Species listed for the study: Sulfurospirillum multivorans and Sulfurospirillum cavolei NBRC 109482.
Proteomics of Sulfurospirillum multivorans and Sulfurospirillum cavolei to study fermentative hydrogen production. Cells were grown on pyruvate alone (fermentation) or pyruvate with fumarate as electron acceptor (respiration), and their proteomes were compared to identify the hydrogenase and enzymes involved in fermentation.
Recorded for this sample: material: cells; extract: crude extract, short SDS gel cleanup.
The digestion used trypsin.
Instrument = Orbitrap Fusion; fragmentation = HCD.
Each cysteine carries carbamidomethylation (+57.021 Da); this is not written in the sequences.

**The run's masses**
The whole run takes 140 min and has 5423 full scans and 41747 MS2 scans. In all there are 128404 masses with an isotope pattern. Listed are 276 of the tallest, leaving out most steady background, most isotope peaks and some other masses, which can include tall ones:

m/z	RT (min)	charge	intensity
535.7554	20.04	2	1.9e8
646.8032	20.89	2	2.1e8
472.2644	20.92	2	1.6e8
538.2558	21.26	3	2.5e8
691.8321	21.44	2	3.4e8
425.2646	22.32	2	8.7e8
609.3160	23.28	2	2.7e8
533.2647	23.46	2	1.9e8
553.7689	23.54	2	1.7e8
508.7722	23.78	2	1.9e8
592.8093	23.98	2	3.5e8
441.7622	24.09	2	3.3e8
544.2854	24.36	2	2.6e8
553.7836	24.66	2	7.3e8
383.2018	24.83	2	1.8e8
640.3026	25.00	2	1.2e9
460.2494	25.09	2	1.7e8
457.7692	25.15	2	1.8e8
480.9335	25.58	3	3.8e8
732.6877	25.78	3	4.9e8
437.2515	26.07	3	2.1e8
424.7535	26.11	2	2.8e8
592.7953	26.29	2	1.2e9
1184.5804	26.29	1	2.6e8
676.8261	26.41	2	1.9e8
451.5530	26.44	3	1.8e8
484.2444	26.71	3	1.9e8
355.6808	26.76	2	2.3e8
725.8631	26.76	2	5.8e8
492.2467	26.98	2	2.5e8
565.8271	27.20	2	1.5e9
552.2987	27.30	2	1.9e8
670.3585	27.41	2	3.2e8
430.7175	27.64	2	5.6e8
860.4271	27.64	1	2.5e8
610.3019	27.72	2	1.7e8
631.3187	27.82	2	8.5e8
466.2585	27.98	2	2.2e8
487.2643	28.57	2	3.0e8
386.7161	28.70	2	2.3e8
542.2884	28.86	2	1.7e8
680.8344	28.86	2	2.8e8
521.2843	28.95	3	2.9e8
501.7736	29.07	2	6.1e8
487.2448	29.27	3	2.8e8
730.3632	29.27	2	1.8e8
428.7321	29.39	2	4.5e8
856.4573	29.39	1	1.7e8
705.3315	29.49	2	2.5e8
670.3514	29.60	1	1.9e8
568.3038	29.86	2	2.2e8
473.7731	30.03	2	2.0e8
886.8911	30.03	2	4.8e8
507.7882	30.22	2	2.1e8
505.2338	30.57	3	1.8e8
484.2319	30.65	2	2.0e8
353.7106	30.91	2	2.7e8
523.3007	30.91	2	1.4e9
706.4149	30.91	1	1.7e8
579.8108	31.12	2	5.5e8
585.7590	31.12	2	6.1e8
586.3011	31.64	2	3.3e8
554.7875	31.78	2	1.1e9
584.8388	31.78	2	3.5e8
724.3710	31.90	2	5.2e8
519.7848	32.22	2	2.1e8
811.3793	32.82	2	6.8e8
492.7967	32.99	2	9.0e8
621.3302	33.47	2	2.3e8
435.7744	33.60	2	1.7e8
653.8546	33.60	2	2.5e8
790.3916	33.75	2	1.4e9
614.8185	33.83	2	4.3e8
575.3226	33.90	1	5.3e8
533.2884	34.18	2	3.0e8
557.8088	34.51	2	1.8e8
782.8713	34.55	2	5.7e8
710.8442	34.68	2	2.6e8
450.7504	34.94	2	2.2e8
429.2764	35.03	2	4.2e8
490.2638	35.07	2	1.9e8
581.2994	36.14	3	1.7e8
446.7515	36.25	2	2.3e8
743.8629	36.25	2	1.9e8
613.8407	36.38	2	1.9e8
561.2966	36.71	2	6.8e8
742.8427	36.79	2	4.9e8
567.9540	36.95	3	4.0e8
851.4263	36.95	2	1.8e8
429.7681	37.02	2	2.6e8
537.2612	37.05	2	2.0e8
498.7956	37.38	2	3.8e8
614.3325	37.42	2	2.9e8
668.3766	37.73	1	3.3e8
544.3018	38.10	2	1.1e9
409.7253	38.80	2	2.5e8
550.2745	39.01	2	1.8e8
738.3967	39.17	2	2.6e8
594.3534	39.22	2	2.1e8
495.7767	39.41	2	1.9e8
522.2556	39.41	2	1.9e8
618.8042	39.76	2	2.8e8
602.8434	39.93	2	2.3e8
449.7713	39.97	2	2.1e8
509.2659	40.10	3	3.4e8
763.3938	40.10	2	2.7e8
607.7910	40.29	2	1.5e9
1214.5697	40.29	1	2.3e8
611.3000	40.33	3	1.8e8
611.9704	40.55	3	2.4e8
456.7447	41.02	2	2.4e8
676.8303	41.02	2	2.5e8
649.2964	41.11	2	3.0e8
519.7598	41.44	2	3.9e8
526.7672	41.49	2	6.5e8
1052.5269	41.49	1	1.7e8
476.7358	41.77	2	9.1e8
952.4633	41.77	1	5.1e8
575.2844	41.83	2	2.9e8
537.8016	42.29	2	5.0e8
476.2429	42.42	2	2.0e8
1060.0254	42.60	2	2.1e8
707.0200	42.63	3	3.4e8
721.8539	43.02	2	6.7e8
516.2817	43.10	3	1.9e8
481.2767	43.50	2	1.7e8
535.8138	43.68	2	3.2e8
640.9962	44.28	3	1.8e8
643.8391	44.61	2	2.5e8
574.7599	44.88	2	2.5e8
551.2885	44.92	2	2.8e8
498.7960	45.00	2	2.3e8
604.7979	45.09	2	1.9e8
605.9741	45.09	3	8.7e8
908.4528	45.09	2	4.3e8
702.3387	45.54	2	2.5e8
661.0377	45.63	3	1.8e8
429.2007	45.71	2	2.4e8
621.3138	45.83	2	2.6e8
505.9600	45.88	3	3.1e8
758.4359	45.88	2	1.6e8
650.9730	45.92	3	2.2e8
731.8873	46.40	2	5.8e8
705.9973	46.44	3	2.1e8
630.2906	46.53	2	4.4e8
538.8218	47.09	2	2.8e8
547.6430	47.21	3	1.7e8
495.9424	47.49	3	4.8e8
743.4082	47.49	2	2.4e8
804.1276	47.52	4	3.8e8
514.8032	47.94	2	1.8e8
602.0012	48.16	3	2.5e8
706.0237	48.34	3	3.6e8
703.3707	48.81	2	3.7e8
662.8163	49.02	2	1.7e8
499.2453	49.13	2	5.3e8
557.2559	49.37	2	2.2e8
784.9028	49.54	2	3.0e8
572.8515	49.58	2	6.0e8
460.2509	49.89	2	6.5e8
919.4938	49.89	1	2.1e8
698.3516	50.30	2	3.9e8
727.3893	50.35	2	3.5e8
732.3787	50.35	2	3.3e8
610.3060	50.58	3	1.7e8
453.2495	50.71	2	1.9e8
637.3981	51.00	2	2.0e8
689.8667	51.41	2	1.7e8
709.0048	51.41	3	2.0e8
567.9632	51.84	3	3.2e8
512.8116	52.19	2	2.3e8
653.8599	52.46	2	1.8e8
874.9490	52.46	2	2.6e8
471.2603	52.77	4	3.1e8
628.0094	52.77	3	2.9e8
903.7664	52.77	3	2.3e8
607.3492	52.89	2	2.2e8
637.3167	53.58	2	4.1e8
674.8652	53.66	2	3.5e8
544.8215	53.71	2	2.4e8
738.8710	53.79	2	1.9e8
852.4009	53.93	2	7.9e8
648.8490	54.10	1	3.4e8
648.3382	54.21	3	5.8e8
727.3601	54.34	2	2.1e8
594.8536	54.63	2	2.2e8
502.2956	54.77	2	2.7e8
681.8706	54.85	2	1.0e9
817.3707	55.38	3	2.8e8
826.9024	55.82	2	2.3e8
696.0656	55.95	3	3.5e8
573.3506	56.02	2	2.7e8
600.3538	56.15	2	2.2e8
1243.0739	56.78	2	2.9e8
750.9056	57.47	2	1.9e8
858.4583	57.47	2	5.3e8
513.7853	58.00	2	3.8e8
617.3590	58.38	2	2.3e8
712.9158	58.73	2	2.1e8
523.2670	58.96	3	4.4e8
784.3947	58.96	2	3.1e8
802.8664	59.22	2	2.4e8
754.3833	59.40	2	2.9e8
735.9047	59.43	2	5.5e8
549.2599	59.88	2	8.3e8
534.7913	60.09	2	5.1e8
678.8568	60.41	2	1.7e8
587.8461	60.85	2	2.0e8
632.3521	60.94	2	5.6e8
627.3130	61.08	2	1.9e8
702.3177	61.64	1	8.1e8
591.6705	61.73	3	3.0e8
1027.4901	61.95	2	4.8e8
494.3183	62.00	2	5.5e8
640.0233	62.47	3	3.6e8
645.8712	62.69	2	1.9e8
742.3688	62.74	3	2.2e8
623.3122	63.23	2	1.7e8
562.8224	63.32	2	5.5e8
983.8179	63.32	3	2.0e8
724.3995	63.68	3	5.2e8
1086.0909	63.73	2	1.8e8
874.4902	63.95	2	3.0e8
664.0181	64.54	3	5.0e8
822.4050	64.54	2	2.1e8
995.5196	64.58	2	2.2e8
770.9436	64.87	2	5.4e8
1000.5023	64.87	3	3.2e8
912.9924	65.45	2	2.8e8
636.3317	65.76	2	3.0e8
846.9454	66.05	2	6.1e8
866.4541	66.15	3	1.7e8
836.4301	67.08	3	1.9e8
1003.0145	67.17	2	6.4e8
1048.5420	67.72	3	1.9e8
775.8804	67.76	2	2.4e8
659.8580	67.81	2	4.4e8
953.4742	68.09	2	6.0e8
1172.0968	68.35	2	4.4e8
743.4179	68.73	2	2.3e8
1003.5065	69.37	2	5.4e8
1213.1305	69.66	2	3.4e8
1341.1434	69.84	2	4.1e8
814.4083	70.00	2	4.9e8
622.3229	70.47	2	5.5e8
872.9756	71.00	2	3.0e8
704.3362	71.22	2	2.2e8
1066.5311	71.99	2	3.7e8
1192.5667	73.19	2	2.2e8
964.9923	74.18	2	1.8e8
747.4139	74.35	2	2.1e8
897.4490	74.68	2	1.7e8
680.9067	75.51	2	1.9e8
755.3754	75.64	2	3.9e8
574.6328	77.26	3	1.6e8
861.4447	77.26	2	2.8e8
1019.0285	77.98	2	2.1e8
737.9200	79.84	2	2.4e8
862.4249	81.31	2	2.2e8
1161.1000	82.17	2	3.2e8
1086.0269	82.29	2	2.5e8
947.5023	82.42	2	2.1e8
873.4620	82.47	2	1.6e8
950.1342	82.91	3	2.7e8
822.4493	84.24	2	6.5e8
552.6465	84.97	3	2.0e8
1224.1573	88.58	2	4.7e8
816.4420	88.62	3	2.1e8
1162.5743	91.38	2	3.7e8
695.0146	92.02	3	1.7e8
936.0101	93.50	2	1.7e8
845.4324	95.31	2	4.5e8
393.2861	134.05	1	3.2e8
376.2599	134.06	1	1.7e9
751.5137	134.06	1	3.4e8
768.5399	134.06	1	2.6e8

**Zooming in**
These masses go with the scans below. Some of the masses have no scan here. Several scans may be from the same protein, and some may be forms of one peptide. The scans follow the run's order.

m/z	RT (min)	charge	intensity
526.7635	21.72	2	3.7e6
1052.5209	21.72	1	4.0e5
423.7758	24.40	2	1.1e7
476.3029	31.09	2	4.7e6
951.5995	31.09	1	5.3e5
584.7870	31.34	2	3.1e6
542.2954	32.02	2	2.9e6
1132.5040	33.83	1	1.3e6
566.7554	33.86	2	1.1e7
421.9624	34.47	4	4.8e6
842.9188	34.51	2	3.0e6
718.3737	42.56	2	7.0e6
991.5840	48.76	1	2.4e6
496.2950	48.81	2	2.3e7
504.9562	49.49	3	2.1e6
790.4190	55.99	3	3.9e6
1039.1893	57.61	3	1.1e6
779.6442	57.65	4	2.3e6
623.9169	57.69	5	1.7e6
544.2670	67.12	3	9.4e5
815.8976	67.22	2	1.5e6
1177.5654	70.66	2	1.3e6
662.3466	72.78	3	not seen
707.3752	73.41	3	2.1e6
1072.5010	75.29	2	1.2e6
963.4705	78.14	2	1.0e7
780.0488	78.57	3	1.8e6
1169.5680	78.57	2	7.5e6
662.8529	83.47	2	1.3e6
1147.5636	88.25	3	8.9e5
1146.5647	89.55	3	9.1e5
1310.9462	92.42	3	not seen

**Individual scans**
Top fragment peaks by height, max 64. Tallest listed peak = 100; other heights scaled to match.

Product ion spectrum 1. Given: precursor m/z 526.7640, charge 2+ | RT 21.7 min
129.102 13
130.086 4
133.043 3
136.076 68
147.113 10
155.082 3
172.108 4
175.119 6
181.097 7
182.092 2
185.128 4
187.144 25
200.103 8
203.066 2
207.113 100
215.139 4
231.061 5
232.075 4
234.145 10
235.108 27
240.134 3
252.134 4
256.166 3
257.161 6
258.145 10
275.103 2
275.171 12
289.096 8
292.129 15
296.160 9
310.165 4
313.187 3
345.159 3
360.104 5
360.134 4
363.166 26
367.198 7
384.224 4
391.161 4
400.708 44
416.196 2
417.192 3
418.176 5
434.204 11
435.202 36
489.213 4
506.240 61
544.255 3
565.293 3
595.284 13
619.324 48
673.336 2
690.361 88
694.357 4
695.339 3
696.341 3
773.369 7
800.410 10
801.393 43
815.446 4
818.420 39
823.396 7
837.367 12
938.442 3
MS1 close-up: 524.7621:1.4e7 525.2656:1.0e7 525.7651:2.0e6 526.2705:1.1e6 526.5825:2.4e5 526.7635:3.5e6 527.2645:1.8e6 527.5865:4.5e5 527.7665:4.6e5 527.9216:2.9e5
Sequence: AYQALACQK
Confidence: very strong
Assigned peaks:
a2 207.11
y6 690.36
immonium Y 136.08
y4 506.24
y5 619.32
y7-NH3 801.39
y7 818.42
y3 435.20
b2 235.11
b3 363.17
int(YQ) 292.13
y1-H2O 129.10
y2 275.17
b4 434.20
y1 147.11
y2-NH3 258.15
int(CQ) 289.10
int(QA) 200.10
y2-H2O 257.16
y3-NH3 418.18
int(QALA) 384.22
y4-NH3 489.21
int(QA-CO) 172.11
y1-NH3 130.09
int(ACQ) 360.13
y5++ 310.17
int(AL) 185.13
int(AC) 232.08
int(ALA) 256.17
int(QAL) 313.19
b3-H2O 345.16
y3-H2O 417.19
immonium C(cam) 133.04
y6-NH3 673.34
b4-H2O 416.20
Another precursor seems to contribute: DDEVYQER [z=2] - y1 175.12, b2 231.06, b3 360.10, y4 595.28, y5 694.36, y6 823.40

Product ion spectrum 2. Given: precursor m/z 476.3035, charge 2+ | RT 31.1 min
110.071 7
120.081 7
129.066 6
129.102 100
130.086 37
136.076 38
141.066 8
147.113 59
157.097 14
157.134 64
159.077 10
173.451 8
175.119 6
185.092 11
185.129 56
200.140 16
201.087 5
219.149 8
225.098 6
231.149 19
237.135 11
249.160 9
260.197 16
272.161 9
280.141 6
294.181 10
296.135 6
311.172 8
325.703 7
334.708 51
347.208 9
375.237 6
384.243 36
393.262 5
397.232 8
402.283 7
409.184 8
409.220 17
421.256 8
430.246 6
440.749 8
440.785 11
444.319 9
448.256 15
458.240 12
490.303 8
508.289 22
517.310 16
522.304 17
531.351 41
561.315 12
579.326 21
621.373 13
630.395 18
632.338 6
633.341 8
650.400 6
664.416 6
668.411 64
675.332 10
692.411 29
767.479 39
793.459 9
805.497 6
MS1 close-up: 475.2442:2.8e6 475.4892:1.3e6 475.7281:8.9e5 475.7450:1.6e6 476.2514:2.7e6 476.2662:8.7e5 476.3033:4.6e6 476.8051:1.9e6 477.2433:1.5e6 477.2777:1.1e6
Sequence: ALVHSALLK
Confidence: very strong
Assigned peaks:
y1-H2O 129.10
y6 668.41
a2 157.13
y1 147.11
b2 185.13
y6++ 334.71
y5 531.35
y7 767.48
y1-NH3 130.09
y7++ 384.24
b7 692.41
b5 508.29
b6 579.33
int(HSAL) 409.22
y2 260.20
b6-H2O 561.32
y8++ 440.79
int(VH) 237.14
int(SA) 159.08
int(SAL) 272.16
y4 444.32
int(SA-H2O) 141.07
b4 421.26
immonium H 110.07
y6-H2O++ 325.70
y6-H2O 650.40
int(HS) 225.10
int(HSA) 296.14
b8 805.50
y7-H2O++ 375.24
a7 664.42
a4 393.26

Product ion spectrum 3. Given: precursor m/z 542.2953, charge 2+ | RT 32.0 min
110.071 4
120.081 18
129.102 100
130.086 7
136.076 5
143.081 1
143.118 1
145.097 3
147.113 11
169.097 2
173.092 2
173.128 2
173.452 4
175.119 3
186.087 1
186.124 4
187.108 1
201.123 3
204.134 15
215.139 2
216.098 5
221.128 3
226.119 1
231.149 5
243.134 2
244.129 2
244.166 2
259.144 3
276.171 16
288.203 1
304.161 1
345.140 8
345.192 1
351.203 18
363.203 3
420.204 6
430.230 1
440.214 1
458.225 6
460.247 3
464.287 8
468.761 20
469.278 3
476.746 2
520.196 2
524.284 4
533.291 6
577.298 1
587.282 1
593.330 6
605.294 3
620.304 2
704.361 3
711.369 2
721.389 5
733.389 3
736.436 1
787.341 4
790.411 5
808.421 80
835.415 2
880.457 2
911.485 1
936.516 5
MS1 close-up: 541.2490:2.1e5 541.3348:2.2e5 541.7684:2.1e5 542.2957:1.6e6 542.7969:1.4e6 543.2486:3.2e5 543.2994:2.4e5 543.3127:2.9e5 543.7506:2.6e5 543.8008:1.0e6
Sequence: FKSQELFGK
Confidence: very strong
Assigned peaks:
y1-H2O 129.10
y7 808.42
y8++ 468.76
immonium F 120.08
y3 351.20
b2 276.17
y2 204.13
y1 147.11
y4 464.29
int(SQE) 345.14
y1-NH3 130.09
int(SQEL) 458.23
y5 593.33
p-H2O++ 533.29
y6 721.39
y8 936.52
y7-H2O 790.41
int(SQ) 216.10
y2-H2O 186.12
b6 733.39
y8-NH3++ 460.25
b2-NH3 259.14
y6-NH3 704.36
b3 363.20
b7 880.46
b5 620.30
int(EL) 243.13
int(EL-CO) 215.14
y2-NH3 187.11
b3-H2O 345.19

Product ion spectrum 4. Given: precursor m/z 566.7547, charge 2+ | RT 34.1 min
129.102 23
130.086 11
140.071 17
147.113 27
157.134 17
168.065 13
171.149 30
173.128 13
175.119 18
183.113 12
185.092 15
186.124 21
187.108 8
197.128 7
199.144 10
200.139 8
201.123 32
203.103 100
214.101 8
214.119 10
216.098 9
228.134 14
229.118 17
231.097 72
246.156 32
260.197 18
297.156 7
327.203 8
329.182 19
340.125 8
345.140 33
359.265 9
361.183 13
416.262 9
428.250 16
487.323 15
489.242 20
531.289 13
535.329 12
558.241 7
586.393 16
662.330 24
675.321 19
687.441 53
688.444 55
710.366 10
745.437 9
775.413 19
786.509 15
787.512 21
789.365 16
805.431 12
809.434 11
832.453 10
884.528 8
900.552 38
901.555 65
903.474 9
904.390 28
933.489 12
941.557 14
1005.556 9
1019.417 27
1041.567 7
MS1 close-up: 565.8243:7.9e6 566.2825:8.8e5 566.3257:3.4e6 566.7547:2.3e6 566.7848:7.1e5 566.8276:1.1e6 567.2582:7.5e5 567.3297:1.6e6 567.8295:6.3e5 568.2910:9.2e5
Sequence: LDDNWQDAR
Confidence: very strong
Assigned peaks:
y2 246.16
a2 201.12
y7 904.39
y8 1019.42
y4 489.24
y5 675.32
y1 175.12
b2 229.12
y6 789.37
y3 361.18
p-NH3++ 558.24
Another precursor seems to contribute: TENVTVQVIK [z=2] - y1 147.11, b2 231.10, y2 260.20, b3 345.14, y3 359.27, y4 487.32, y5 586.39, y6 687.44, y7 786.51, y8 900.55

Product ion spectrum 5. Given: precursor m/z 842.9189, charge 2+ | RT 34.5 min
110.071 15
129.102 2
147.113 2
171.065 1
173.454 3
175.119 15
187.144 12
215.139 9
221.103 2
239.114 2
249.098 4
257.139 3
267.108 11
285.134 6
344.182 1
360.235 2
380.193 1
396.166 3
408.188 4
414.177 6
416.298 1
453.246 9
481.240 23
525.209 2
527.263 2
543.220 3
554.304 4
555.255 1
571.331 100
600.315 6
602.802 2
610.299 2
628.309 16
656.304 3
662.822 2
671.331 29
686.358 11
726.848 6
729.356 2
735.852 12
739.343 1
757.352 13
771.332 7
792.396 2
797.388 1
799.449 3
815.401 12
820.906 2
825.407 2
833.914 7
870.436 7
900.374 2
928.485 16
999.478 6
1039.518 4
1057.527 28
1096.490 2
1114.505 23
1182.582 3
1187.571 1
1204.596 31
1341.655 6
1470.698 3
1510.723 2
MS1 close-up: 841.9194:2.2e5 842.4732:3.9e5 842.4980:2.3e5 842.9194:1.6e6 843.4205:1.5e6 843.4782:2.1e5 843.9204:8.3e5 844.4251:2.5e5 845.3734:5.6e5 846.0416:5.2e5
Sequence: TLEHFELEDPNGKR
Confidence: very strong
Assigned peaks:
y5 571.33
y10 1204.60
y11++ 671.33
y9 1057.53
b9 1114.51
b4 481.24
y8 928.49
b5 628.31
immonium H 110.07
y1 175.12
b6 757.35
y7 815.40
a2 187.14
y12++ 735.85
y6 686.36
int(EH) 267.11
b2 215.14
a4 453.25
p-H2O++ 833.91
b7 870.44
a5 600.32
int(HF) 285.13
y11 1341.66
y12-H2O++ 726.85
b8 999.48
int(EHF) 414.18
y5-NH3 554.30
int(EH-H2O) 249.10
y9-H2O 1039.52
y12 1470.70
int(EHF-H2O) 396.17
int(EHFE) 543.22
int(HF-CO) 257.14
y3 360.24
int(EH-CO) 239.11
b5-H2O 610.30
b9-H2O 1096.49
y11-NH3++ 662.82
y13++ 792.40
y10++ 602.80
int(LEHF) 527.26
b13 1510.72
a6 729.36
y7-H2O 797.39
b3 344.18
int(LEH) 380.19
y10-NH3 1187.57
b6-H2O 739.34

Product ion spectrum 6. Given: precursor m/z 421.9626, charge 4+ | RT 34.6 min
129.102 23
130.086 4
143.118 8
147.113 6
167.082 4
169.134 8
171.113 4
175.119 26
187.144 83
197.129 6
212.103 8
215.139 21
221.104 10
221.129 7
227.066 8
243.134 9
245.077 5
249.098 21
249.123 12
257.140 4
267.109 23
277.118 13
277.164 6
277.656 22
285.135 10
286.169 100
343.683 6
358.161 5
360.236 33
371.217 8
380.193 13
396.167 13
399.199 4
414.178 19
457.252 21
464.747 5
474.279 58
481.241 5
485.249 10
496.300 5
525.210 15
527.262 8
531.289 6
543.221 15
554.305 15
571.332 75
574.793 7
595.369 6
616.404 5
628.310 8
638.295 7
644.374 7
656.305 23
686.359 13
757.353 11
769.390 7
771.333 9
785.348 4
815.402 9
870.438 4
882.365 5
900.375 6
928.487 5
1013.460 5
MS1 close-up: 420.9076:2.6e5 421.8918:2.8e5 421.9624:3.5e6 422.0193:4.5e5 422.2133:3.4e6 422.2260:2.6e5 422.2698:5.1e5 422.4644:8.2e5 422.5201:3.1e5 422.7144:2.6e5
The same neutral mass as scan 5, in a different charge state and at about the same time. Recurring here: that scan's b6, b7, y1, y3, y5, y6, y7 and y8.
Sequence: TLEHFELEDPNGKR
Confidence: very strong
Assigned peaks:
y5++ 286.17
a2 187.14
y5 571.33
y4 474.28
y3 360.24
y1 175.12
int(EH) 267.11
y5-NH3++ 277.66
b2 215.14
y4-NH3 457.25
int(EH-H2O) 249.10
int(EHF) 414.18
y5-NH3 554.31
int(EHFE) 543.22
int(FE) 277.12
int(EHF-H2O) 396.17
y6 686.36
int(LEH) 380.19
int(FE-CO) 249.12
b6 757.35
int(HF) 285.14
int(LE) 243.13
y7 815.40
b5 628.31
int(LEHF) 527.26
int(PN) 212.10
int(ED-H2O) 227.07
y6++ 343.68
b2-H2O 197.13
int(LED) 358.16
y8 928.49
int(ED) 245.08
y8++ 464.75
b4 481.24
y7-H2O++ 399.20
int(HF-CO) 257.14
b7 870.44

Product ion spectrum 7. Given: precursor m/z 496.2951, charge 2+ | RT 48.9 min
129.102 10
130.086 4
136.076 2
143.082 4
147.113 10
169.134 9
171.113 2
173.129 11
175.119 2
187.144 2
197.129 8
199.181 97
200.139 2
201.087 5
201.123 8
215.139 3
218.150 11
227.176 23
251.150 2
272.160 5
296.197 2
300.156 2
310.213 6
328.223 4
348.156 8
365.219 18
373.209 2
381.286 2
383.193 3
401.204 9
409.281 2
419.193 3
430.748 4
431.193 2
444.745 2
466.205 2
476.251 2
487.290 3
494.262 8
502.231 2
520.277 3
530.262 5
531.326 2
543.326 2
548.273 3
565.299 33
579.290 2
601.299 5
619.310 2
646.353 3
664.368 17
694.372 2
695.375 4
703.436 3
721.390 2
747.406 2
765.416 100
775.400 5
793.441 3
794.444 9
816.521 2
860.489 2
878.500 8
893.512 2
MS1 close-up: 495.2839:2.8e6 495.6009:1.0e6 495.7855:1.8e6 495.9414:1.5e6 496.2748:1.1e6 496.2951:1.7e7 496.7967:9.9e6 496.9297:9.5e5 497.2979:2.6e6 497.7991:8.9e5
Sequence: LITVAEFAK
Confidence: very strong
Assigned peaks:
y7 765.42
a2 199.18
y5 565.30
b2 227.18
y3 365.22
y6 664.37
y2 218.15
y1-H2O 129.10
y1 147.11
int(TVAE) 401.20
int(AEF) 348.16
y4 494.26
y2-NH3 201.12
int(IT-H2O) 197.13
y8 878.50
b3-H2O 310.21
int(AE) 201.09
int(TVA) 272.16
b3 328.22
y1-NH3 130.09
y8-H2O++ 430.75
y5-NH3 548.27
int(AEFA) 419.19
p-H2O++ 487.29
int(IT) 215.14
y6-H2O 646.35
y4-H2O 476.25
y8-H2O 860.49
int(VAE) 300.16
y2-H2O 200.14
y7-H2O 747.41
int(IT-CO) 187.14
b4-H2O 409.28
int(VA) 171.11

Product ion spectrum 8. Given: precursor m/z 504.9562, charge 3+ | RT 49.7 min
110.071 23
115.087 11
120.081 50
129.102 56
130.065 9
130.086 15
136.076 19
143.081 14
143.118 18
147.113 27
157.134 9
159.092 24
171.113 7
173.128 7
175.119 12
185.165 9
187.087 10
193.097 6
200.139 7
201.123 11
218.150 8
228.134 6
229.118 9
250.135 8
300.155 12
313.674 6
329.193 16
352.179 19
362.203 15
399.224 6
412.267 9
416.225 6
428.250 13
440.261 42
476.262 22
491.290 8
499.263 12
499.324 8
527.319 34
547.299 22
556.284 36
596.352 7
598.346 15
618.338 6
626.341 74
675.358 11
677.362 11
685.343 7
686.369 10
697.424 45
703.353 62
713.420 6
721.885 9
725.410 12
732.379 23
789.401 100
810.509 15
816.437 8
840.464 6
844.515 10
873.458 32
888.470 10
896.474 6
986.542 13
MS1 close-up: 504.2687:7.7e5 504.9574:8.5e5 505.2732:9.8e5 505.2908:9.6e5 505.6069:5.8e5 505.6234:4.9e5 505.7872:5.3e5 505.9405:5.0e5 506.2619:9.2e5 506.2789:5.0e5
Sequence: KADIVLGIFGHSQK
Confidence: very strong
Assigned peaks:
y6 703.35
y1-H2O 129.10
immonium F 120.08
b7 697.42
y5 556.28
b5 527.32
y8 873.46
y1 147.11
immonium H 110.07
y6++ 352.18
y3 362.20
b8 810.51
y1-NH3 130.09
b4 428.25
y9 986.54
y4 499.26
int(ADI) 300.16
b13-NH3++ 675.36
y4++ 250.14
a5 499.32
y7 816.44
y6-H2O 685.34
b2 200.14
int(ADIV) 399.22

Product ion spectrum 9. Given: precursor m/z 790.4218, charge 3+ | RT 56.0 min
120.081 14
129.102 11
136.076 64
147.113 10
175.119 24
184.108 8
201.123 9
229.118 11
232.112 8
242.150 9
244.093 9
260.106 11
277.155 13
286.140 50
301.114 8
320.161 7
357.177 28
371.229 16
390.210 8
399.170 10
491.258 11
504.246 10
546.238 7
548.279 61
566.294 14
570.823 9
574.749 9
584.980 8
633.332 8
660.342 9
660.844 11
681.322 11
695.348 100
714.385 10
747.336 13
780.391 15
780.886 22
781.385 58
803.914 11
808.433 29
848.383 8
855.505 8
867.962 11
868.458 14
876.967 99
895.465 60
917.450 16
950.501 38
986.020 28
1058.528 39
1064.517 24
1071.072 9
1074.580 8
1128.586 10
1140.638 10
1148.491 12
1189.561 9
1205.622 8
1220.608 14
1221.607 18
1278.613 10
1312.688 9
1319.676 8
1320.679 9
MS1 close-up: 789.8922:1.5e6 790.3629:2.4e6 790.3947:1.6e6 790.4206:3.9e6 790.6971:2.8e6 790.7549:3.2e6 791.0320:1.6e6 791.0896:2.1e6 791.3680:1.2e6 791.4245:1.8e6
Sequence: no reliable match
Several fragments fit a peptide of similar m/z: M[+15.9949]DKDQLTNEGYYSIFGTSGAR [z=3] - y1 175.12, y4 390.21, y5 491.26, y6 548.28, y7 695.35, b6 747.34, y8 808.43, b7 848.38, y9 895.47, y10 1058.53, b10 1148.49, y12 1278.61

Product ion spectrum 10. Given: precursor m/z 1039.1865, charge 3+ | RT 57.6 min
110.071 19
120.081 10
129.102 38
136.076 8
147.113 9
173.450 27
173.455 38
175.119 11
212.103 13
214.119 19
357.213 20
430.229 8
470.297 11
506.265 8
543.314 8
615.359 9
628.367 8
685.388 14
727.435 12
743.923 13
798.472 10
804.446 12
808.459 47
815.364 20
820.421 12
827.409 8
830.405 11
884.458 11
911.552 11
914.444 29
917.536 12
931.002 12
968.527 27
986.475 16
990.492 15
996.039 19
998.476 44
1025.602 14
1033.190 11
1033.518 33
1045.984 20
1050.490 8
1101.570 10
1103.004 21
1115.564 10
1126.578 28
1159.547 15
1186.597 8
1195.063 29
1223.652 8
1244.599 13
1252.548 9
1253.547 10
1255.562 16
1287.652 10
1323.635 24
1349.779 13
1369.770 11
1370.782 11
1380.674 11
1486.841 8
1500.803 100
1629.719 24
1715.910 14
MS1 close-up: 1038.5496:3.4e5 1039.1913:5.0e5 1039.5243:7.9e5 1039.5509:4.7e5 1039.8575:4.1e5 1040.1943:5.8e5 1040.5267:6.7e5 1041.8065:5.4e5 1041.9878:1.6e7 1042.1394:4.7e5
Sequence: KLDIGTVAINPNIHPNYPEDSPSHMLDK
Confidence: very strong
Assigned peaks:
y1-H2O 129.10
p-NH3+++ 1033.52
y8 914.44
y21++ 1195.06
y24++ 1323.64
y14 1629.72
y19++ 1103.00
b3 357.21
y14++ 815.36
y18++ 1045.98
immonium H 110.07
y11 1255.56
y20++ 1159.55
b10 1025.60
b13 1349.78
int(NP) 212.10
y22++ 1244.60
b14++ 743.92
b7 727.44
b17++ 931.00
b9 911.55
p-H2O+++ 1033.19
b4 470.30
b20++ 1101.57
b8 798.47
y1 147.11
y4 506.27
y7 827.41
immonium Y 136.08
b6 628.37
b14 1486.84

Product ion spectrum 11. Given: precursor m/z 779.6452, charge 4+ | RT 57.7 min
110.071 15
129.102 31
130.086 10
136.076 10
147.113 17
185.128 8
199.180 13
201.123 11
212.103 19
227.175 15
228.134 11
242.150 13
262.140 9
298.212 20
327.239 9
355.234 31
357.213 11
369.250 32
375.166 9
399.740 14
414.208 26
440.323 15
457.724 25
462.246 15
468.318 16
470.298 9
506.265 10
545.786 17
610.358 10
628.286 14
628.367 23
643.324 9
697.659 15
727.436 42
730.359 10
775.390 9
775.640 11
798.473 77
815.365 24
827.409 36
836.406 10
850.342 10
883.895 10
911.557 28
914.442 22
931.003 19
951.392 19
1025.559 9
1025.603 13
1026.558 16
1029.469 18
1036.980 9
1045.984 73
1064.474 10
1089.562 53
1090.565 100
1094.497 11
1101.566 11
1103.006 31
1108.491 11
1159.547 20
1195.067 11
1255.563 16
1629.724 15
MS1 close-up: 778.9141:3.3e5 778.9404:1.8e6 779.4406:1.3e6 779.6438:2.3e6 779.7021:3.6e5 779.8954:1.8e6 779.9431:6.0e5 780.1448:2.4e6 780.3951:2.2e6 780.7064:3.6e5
Same neutral mass as scan 10, in a different charge state and at about the same time. Shared peaks include that scan's y8, y11, y14, y14++, y18++, y19++, y20++ and y21++.
Sequence: KLDIGTVAINPNIHPNYPEDSPSHMLDK
Confidence: very strong
Assigned peaks:
b8 798.47
y18++ 1045.98
b7 727.44
y7 827.41
y19++ 1103.01
y1-H2O 129.10
b9 911.56
y7++ 414.21
y8++ 457.72
y14++ 815.37
b6 628.37
y8 914.44
y20++ 1159.55
b17++ 931.00
int(NP) 212.10
y9 1029.47
y1 147.11
y11 1255.56
y18+++ 697.66
immonium H 110.07
int(PNIH) 462.25
y14 1629.72
b8++ 399.74
y11++ 628.29
b10 1025.60
y21++ 1195.07
p-NH3++++ isotope 775.64
y19-NH3++ 1094.50
b3 357.21
b20++ 1101.57
int(TV) 201.12
int(IN) 228.13
immonium Y 136.08
y4 506.27
y1-NH3 130.09
y6 730.36
y15++ 883.90
b6-H2O 610.36
p-NH3++++ 775.39
y18-H2O++ 1036.98
y5 643.32
y2 262.14
b4 470.30
int(PNY) 375.17
int(AI) 185.13
Another precursor seems to contribute: LLAAVPAINDM[+15.9949]ATIK [z=2] - b2 227.18, b3 298.21, b4 369.25, b5 468.32, y10 1089.56

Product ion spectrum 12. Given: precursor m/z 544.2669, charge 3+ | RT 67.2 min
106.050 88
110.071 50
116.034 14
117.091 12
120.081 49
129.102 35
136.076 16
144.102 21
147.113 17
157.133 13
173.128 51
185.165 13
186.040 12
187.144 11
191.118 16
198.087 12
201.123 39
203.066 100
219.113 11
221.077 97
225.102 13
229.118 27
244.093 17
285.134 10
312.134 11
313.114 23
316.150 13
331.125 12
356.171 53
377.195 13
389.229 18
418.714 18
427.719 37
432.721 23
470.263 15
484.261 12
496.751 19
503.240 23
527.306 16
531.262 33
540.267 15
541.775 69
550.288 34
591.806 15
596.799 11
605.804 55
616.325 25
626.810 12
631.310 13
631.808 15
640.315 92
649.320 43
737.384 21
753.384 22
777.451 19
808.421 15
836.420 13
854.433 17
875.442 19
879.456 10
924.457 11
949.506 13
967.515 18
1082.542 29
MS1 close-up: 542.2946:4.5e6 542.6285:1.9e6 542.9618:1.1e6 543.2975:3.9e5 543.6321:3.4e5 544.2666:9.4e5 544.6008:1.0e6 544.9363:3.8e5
Sequence: FAHFIHTIDQSLDS
Confidence: very strong
Assigned peaks:
y2-H2O 203.07
y2 221.08
b11-H2O++ 640.32
y1 106.05
b9++ 541.78
b10++ 605.80
b3 356.17
int(SL-CO) 173.13
immonium H 110.07
immonium F 120.08
b11++ 649.32
int(SL) 201.12
b7++ 427.72
b9 1082.54
int(ID) 229.12
b5 616.33
b4 503.24
int(DQS-H2O) 313.11
b6 753.38
b8 967.52
b7-H2O++ 418.71
int(DQ) 244.09
b7 854.43
a2 191.12
b6++ 377.20
y3-H2O 316.15
b7-H2O 836.42
b8-H2O 949.51
b8++ 484.26
int(DQS) 331.13
b10-H2O++ 596.80
b2 219.11
int(HF) 285.13

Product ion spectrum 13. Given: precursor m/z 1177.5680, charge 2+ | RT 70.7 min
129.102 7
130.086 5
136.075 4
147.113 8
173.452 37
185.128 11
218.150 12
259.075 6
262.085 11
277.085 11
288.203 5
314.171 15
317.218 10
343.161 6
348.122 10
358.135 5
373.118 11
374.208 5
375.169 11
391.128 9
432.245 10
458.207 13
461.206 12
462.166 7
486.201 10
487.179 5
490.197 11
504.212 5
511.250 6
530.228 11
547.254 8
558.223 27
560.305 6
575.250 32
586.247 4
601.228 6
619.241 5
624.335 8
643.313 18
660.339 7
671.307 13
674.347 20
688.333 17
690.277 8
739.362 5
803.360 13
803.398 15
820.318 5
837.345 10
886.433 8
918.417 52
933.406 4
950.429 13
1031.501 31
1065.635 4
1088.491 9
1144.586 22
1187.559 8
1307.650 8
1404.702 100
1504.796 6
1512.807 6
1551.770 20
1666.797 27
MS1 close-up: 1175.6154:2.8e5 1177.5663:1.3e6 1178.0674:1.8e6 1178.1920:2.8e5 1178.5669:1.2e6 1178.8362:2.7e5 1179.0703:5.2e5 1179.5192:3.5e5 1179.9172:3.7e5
Sequence: IAEM[+15.9949]NIDFPYLIDENQDVAK
Confidence: very strong
Assigned peaks:
y12 1404.70
y8 918.42
b5 575.25
y9 1031.50
b5-NH3 558.22
y14 1666.80
y10 1144.59
y6 674.35
b6 688.33
b3 314.17
b7 803.36
b8 950.43
b6-NH3 671.31
b4 461.21
y2 218.15
int(EM[+15.9949]N-H2O) 373.12
b2 185.13
int(M[+15.9949]N) 262.09
int(EM[+15.9949]) 277.09
int(M[+15.9949]NI) 375.17
int(M[+15.9949]NID) 490.20
y4 432.25
int(AEM[+15.9949]) 348.12
y3 317.22
int(EM[+15.9949]N) 391.13
y11 1307.65
a5 547.25
y1 147.11
b6-CH4SO 624.34
b8-CH4SO 886.43
int(AEM[+15.9949]N) 462.17
y1-H2O 129.10
a6 660.34
int(EM[+15.9949]-H2O) 259.08
int(NID) 343.16
y5 560.31
b5-CH4SO 511.25
int(PYL) 374.21
y1-NH3 130.09
b7-CH4SO 739.36
int(EM[+15.9949]NI) 504.21
int(DENQ) 487.18
int(NQD) 358.14
b8-NH3 933.41
immonium Y 136.08

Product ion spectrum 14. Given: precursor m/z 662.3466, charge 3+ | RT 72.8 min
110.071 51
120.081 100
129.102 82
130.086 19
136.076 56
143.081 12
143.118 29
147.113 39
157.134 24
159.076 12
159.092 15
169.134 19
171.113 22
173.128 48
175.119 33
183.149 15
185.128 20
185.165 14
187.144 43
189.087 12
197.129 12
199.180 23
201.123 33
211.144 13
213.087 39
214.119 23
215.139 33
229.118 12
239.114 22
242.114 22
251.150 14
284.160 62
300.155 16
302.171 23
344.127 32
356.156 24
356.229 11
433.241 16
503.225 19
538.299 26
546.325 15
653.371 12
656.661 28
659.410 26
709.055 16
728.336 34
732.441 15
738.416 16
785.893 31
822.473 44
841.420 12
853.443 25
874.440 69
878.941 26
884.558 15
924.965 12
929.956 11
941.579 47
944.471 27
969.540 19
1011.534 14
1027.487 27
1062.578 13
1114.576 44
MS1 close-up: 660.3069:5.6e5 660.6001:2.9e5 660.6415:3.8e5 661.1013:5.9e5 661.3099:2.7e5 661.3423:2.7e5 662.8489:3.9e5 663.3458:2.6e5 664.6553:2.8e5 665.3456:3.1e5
Sequence: no reliable match

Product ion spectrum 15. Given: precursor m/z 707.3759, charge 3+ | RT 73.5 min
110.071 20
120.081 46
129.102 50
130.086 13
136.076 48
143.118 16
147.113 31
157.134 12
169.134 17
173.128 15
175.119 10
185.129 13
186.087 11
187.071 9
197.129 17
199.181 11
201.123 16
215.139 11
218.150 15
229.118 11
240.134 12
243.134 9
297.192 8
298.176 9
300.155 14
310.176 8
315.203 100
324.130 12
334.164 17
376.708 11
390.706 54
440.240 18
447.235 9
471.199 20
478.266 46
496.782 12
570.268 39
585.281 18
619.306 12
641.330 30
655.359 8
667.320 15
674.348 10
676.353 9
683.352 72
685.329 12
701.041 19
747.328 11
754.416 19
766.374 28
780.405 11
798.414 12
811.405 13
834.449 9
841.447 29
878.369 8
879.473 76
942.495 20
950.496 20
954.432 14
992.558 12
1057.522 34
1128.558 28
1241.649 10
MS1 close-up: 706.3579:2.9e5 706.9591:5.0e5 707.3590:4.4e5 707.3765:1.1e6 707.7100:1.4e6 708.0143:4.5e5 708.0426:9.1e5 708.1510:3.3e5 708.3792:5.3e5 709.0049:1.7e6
Sequence: GEHFVLPVLADTSLYYPAK
Confidence: very strong
Assigned peaks:
y3 315.20
b8 879.47
b6 683.35
b7++ 390.71
y1-H2O 129.10
immonium Y 136.08
immonium F 120.08
y4 478.27
b5 570.27
y9 1057.52
y1 147.11
y5 641.33
y7 841.45
y10 1128.56
immonium H 110.07
y8 942.50
b4 471.20
y6 754.42
b8++ 440.24
int(PV-CO) 169.13
int(PV) 197.13
y2-NH3 201.12
y2 218.15
int(LAD) 300.16
y1-NH3 130.09
int(LA) 185.13
b9 992.56
int(LA-CO) 157.13
b3 324.13
b9++ 496.78
b7 780.41
y11 1241.65
b2 187.07
y3-NH3 298.18
a6 655.36
y3-H2O 297.19

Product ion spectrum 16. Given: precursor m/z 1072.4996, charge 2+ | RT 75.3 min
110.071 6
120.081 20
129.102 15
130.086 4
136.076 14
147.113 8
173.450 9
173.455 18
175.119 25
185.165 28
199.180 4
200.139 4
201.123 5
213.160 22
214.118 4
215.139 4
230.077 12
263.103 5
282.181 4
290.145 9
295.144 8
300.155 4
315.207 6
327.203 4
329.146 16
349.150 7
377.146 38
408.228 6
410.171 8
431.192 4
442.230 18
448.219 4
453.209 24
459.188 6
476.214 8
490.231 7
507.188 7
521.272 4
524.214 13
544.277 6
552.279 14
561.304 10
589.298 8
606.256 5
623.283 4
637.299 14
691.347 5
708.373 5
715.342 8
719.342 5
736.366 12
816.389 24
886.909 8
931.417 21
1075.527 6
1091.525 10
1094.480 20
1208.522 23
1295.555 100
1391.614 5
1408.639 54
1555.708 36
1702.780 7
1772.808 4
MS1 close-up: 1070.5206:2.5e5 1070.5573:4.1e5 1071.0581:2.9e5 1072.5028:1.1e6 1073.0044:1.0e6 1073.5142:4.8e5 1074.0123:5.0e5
Sequence: IVNDFFISNYDTYVYDR
Confidence: very strong
Assigned peaks:
y10 1295.56
y11 1408.64
int(NDF) 377.15
y12 1555.71
a2 185.17
y1 175.12
y6 816.39
y3 453.21
y9 1208.52
b2 213.16
y7 931.42
immonium F 120.08
y8 1094.48
b4 442.23
int(VND) 329.15
immonium Y 136.08
y4 552.28
int(NDFF) 524.21
int(ND) 230.08
b6 736.37
a5 561.30
y2 290.15
b5 589.30
int(VNDF) 476.21
y5 715.34
int(DFF) 410.17
int(FF) 295.14
y13 1702.78
int(FFI) 408.23
b6-NH3 719.34
y11-NH3 1391.61
a6 708.37
int(DF) 263.10
int(IS) 201.12
b3 327.20
int(VN) 214.12

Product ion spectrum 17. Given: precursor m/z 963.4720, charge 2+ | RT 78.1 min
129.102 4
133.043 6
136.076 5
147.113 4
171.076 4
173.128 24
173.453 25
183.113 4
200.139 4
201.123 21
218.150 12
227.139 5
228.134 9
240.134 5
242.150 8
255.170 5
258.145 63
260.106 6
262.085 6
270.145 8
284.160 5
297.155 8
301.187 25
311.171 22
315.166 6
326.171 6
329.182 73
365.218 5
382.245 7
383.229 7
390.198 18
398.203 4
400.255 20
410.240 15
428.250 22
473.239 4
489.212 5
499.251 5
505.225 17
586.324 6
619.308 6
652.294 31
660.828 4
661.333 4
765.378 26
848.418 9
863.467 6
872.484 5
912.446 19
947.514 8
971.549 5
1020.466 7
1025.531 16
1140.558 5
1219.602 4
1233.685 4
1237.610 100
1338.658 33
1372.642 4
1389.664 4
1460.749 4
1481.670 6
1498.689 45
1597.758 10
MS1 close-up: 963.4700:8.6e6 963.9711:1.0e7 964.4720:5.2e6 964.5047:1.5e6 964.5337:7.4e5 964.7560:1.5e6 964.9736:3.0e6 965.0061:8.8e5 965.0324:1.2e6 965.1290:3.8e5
Sequence: SLGAVCTPDLFLFDGDAK
Confidence: very strong
Assigned peaks:
y11 1237.61
b4 329.18
b3 258.15
y13 1498.69
y12 1338.66
y6 652.29
y7 765.38
a4 301.19
a2 173.13
b4-H2O 311.17
b5 428.25
b2 201.12
a5 400.26
y8 912.45
y4 390.20
y5 505.23
y9 1025.53
b5-H2O 410.24
y2 218.15
y14 1597.76
int(GAV) 228.13
int(LGA) 242.15
int(PDL) 326.17
immonium C(cam) 133.04
y3-H2O 315.17
int(PDLFL) 586.32
y13-NH3 1481.67
y11++ 619.31
int(CT) 262.09
int(VC) 260.11
y10 1140.56
b3-H2O 240.13
b2-H2O 183.11
y1 147.11
y1-H2O 129.10
y2-H2O 200.14
int(PDLF) 473.24
y11-H2O 1219.60
y12-H2O++ isotope 661.33
y12-H2O++ 660.83

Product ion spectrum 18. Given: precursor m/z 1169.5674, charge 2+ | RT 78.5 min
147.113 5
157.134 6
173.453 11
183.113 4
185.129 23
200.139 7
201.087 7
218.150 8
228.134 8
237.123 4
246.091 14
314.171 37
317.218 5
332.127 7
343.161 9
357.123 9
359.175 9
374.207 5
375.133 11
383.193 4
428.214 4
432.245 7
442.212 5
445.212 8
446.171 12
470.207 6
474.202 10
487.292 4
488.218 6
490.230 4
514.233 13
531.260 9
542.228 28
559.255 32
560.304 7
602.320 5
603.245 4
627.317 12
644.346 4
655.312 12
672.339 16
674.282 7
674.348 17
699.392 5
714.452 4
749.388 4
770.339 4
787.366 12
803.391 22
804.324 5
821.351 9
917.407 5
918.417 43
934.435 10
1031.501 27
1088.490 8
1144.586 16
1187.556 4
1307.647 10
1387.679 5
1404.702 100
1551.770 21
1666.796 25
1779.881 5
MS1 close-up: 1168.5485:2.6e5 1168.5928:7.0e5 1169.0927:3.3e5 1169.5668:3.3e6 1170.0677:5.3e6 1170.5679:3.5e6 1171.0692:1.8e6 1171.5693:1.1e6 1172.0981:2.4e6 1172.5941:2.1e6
Relative to scan 13, this peptide measures about 16.00 Da lighter. The peaks in common include that scan's y3, y4, y5, y6, y8, y10, y12 and y14. Shifted by that mass: that scan's b4 to 445.21, b5 to 559.26, b6 to 672.34, b7 to 787.37, b8 to 934.44.
Sequence: IAEMNIDFPYLIDENQDVAK
Confidence: very strong
Assigned peaks:
y12 1404.70
y8 918.42
b3 314.17
b5 559.26
b5-NH3 542.23
y14 1666.80
b2 185.13
y7 803.39
y13 1551.77
y6 674.35
y10 1144.59
b6 672.34
int(MN) 246.09
b7 787.37
int(AEMN) 446.17
b6-NH3 655.31
int(EMN) 375.13
b8 934.44
int(MNID) 474.20
int(NID) 343.16
int(EMN-H2O) 357.12
int(MNI) 359.18
a5 531.26
y2 218.15
int(NI) 228.13
b4 445.21
int(AE) 201.09
y2-H2O 200.14
y4 432.25
int(AEM) 332.13
y5 560.30
int(EMNI) 488.22
a2 157.13
int(PYL) 374.21
y15 1779.88
y12-NH3 1387.68
b8-NH3 917.41
y3 317.22
y1 147.11
int(PYLID) 602.32
a6 644.35
int(NIDF) 490.23
b7-NH3 770.34
int(PYLI) 487.29

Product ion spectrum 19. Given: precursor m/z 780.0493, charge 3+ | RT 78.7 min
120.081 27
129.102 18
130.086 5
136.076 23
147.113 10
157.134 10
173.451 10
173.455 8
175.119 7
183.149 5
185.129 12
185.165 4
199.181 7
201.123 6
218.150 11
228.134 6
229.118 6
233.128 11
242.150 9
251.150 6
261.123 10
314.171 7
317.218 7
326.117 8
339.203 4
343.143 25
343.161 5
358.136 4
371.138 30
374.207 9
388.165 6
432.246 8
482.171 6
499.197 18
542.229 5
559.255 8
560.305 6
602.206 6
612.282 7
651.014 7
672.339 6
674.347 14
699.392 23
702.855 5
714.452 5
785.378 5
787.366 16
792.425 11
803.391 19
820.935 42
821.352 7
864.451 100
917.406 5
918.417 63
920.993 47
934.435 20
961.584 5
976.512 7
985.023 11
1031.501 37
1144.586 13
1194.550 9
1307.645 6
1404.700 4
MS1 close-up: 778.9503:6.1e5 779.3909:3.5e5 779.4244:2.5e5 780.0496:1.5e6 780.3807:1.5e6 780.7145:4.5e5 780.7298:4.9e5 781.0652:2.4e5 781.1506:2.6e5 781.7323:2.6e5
The same neutral mass as scan 18, at another charge and at about the same time. Shared peaks include that scan's y3, y4, y5, y6, y7, y8, y10 and y12.
Sequence: IAEMNIDFPYLIDENQDVAK
Confidence: very strong
Assigned peaks:
y8 918.42
immonium F 120.08
immonium Y 136.08
b8 934.44
y7 803.39
y1-H2O 129.10
b7 787.37
y6 674.35
y10 1144.59
b2 185.13
int(PY-CO) 233.13
y2 218.15
int(PY) 261.12
a2 157.13
y1 147.11
b10 1194.55
int(PYL) 374.21
b5 559.26
y4 432.25
y3 317.22
b3 314.17
y2-NH3 201.12
b11 1307.65
y5 560.31
int(ID) 229.12
b6 672.34
int(NI) 228.13
y1-NH3 130.09
y7-H2O 785.38
int(NID) 343.16
b8-NH3 917.41
y12++ 702.86
b5-NH3 542.23
y12 1404.70
int(NQD) 358.14

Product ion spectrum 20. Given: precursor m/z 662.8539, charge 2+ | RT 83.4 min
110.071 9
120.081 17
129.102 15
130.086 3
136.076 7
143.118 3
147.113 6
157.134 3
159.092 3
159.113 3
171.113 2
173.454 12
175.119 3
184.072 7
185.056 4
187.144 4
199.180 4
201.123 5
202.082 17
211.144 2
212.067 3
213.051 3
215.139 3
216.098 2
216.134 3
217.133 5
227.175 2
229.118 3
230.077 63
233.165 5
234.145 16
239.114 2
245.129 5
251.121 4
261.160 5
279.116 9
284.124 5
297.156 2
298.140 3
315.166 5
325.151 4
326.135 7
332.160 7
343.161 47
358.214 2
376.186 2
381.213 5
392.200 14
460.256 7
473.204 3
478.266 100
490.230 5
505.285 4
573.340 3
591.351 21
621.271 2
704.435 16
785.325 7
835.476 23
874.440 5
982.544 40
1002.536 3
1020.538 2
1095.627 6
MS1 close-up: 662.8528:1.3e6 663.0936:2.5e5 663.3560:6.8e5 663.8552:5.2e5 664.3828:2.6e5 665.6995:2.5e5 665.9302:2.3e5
Sequence: NDIFMLLPFSK
Confidence: very strong
Assigned peaks:
y4 478.27
b2 230.08
b3 343.16
y8 982.54
y7 835.48
y5 591.35
a2 202.08
immonium F 120.08
y2 234.15
y6 704.44
y1-H2O 129.10
int(IFM) 392.20
int(FM) 279.12
int(PFS) 332.16
y4-H2O 460.26
b3-NH3 326.14
y1 147.11
y9 1095.63
b4 490.23
y3 381.21
a3 315.17
int(DI-CO) 201.12
int(IF) 261.16
int(PF) 245.13
int(IF-CO) 233.17
int(PF-CO) 217.13
int(IFML) 505.29
int(FM-CO) 251.12
int(LL-CO) 199.18
b3-H2O 325.15
y5-H2O 573.34
b2-H2O 212.07
b4-NH3 473.20
y1-NH3 130.09
int(DI) 229.12
y2-H2O 216.13
b2-NH3 213.05
int(LP) 211.14
int(DIF) 376.19
b5 621.27
int(LL) 227.18
int(MLL) 358.21

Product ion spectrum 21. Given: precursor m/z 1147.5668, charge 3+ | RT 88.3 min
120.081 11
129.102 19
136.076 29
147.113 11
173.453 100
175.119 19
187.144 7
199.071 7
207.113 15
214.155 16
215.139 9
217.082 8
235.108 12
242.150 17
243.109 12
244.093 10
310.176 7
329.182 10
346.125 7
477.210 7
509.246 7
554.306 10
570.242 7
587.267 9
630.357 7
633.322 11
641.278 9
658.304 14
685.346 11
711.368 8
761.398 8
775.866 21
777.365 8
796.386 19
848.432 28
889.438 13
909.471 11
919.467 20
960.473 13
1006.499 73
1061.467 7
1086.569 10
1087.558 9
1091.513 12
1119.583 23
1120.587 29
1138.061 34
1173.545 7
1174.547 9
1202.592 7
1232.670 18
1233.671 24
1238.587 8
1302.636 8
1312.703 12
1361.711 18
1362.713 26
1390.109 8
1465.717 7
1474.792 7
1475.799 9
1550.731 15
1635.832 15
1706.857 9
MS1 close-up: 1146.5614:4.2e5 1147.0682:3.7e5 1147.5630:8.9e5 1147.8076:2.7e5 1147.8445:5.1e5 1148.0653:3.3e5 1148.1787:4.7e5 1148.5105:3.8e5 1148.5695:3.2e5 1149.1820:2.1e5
Sequence: TLINDTALLQQYQTNGYQAFNMLYEQTQK at M+3
Confidence: weak
Assigned peaks:
immonium Y 136.08
y6 796.39
y1-H2O 129.10
y1 147.11
immonium F 120.08
y7 909.47
y5 633.32
b2 215.14
b7-H2O 711.37
a2 187.14

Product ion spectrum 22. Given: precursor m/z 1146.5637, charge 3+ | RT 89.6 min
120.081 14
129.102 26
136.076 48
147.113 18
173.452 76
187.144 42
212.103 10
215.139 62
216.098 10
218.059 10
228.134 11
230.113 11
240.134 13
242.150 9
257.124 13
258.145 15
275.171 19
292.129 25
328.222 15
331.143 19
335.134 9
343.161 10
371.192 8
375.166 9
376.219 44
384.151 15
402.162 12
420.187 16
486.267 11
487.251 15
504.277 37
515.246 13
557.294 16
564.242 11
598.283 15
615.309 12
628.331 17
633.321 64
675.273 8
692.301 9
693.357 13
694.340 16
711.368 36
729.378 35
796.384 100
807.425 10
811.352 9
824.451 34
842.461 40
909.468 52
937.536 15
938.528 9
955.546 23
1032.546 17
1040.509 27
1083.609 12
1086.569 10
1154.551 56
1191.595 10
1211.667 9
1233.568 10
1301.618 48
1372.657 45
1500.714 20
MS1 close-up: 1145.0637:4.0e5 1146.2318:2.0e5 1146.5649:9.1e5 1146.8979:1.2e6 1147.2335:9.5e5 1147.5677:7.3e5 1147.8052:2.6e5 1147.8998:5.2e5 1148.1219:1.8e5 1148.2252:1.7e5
Sequence: TLINDTALLQQYQTNGYQAFNMLYEQTQK
Confidence: very strong
Assigned peaks:
y6 796.38
y5 633.32
b2 215.14
y9 1154.55
y7 909.47
immonium Y 136.08
y10 1301.62
y11 1372.66
y3 376.22
a2 187.14
b8 842.46
y4 504.28
b7-H2O 711.37
b7 729.38
b8-H2O 824.45
y8 1040.51
y1-H2O 129.10
int(QY) 292.13
b9 955.55
y12 1500.71
y2 275.17
y1 147.11
b5 557.29
int(QQY) 420.19
y2-NH3 258.15
b3 328.22
y4-NH3 487.25
b9-H2O 937.54
immonium F 120.08
int(QQ) 257.12
int(NDTA) 402.16
b10 1083.61
y5-H2O 615.31
int(QT) 230.11
int(IN) 228.13
y4-H2O 486.27
int(TN) 216.10
int(IND) 343.16
int(QT-H2O) 212.10
int(LQ) 242.15
b11 1211.67
int(NGY) 335.13
b9-NH3 938.53

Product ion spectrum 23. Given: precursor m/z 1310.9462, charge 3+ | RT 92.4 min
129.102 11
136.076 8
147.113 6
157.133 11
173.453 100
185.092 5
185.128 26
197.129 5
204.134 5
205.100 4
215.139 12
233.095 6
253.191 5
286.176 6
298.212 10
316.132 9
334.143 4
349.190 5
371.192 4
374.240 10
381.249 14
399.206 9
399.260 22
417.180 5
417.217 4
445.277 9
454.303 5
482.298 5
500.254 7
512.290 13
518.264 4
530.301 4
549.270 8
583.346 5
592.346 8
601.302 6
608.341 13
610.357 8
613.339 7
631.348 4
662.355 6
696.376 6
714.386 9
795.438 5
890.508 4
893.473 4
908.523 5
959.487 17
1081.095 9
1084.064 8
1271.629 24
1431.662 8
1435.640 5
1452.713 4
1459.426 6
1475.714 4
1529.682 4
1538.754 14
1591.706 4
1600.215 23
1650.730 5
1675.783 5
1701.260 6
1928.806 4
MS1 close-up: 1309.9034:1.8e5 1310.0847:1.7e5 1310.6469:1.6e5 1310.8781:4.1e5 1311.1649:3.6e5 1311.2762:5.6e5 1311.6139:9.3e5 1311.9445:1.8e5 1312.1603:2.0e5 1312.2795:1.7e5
Sequence: ALITMTTPTMYEFFNDHEILMCPNTPEALAEAMK
Confidence: strong
Assigned peaks:
b2 185.13
y12 1271.63
y27++ 1600.22
b4 399.26
y9 959.49
b4-H2O 381.25
b5-H2O 512.29
int(IT) 215.14
a2 157.13
y1-H2O 129.10
b3 298.21
int(TMT-H2O) 316.13
b7-H2O 714.39
immonium Y 136.08
y5 549.27
y13 1431.66
b6-H2O 613.34
y29++ 1701.26
y1 147.11
y6 662.36
int(TM) 233.10
y28++ 1650.73
y3 349.19
y15 1675.78
y24++ 1435.64
int(IT-H2O) 197.13
int(TMT) 334.14
y27-NH3++ 1591.71
b6 631.35
int(TM-CO) 205.10
b5 530.30

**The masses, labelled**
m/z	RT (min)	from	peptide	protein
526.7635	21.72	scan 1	AYQALACQK	Glycosyltransferase (A0AA86ANQ8)
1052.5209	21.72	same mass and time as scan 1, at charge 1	AYQALACQK	Glycosyltransferase (A0AA86ANQ8)
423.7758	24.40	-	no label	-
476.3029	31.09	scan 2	ALVHSALLK	Peroxiredoxin-like protein (A0AA86DYF0)
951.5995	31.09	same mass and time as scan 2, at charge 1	ALVHSALLK	Peroxiredoxin-like protein (A0AA86DYF0)
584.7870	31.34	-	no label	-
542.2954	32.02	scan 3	FKSQELFGK	Peroxiredoxin-like protein (A0AA86DYF0)
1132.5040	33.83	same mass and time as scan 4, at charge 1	LDDNWQDAR	Peroxiredoxin-like protein (A0AA86DYF0)
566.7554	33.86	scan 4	LDDNWQDAR	Peroxiredoxin-like protein (A0AA86DYF0)
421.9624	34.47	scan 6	TLEHFELEDPNGKR	Peroxiredoxin-like protein (A0AA86DYF0)
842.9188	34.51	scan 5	TLEHFELEDPNGKR	Peroxiredoxin-like protein (A0AA86DYF0)
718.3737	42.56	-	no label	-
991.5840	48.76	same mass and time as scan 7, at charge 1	LITVAEFAK	Peroxiredoxin-like protein (A0AA86DYF0)
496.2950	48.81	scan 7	LITVAEFAK	Peroxiredoxin-like protein (A0AA86DYF0)
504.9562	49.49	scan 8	KADIVLGIFGHSQK	Glycosyltransferase (A0AA86ANQ8)
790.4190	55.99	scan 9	no label	-
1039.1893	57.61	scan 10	KLDIGTVAINPNIHPNYPEDSPSHMLDK	Peroxiredoxin-like protein (A0AA86DYF0)
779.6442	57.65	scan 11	KLDIGTVAINPNIHPNYPEDSPSHMLDK	Peroxiredoxin-like protein (A0AA86DYF0)
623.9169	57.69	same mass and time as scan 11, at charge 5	KLDIGTVAINPNIHPNYPEDSPSHMLDK	Peroxiredoxin-like protein (A0AA86DYF0)
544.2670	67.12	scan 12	FAHFIHTIDQSLDS	Glycosyltransferase (A0AA86ANQ8)
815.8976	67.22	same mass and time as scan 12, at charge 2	FAHFIHTIDQSLDS	Glycosyltransferase (A0AA86ANQ8)
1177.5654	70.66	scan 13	IAEM[+15.9949]NIDFPYLIDENQDVAK	Peroxiredoxin-like protein (A0AA86DYF0)
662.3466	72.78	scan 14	no label	-
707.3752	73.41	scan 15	GEHFVLPVLADTSLYYPAK	Glycosyltransferase (A0AA86ANQ8)
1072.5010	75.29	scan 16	IVNDFFISNYDTYVYDR	Glycosyltransferase (A0AA86ANQ8)
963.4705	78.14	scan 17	SLGAVCTPDLFLFDGDAK	Peroxiredoxin-like protein (A0AA86DYF0)
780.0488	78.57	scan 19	IAEMNIDFPYLIDENQDVAK	Peroxiredoxin-like protein (A0AA86DYF0)
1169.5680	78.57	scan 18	IAEMNIDFPYLIDENQDVAK	Peroxiredoxin-like protein (A0AA86DYF0)
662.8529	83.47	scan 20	NDIFMLLPFSK	Glycosyltransferase (A0AA86ANQ8)
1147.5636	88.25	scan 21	TLINDTALLQQYQTNGYQAFNMLYEQTQK at M+3 (uncertain)	Glycosyltransferase (A0AA86ANQ8), if the peptide is right
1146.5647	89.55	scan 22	TLINDTALLQQYQTNGYQAFNMLYEQTQK	Glycosyltransferase (A0AA86ANQ8)
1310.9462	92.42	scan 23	ALITMTTPTMYEFFNDHEILMCPNTPEALAEAMK	Glycosyltransferase (A0AA86ANQ8)

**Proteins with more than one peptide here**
- Scans 1, 8, 12, 15, 16, 20, 22 and 23: 8 peptides of Glycosyltransferase (SMUL_2494, A0AA86ANQ8). These scans cover residues 29-39, 52-68, 115-133, 216-229, 238-309 and 311-324 of its 324 residues. Scan 21 may belong here too.
- Scans 2, 3, 4, 5, 6, 7, 10, 11, 13, 17, 18 and 19: 8 peptides of Peroxiredoxin-like protein (SMUL_1923, A0AA86DYF0). These scans cover residues 2-10, 14-36, 58-132 and 139-147 of its 187 residues.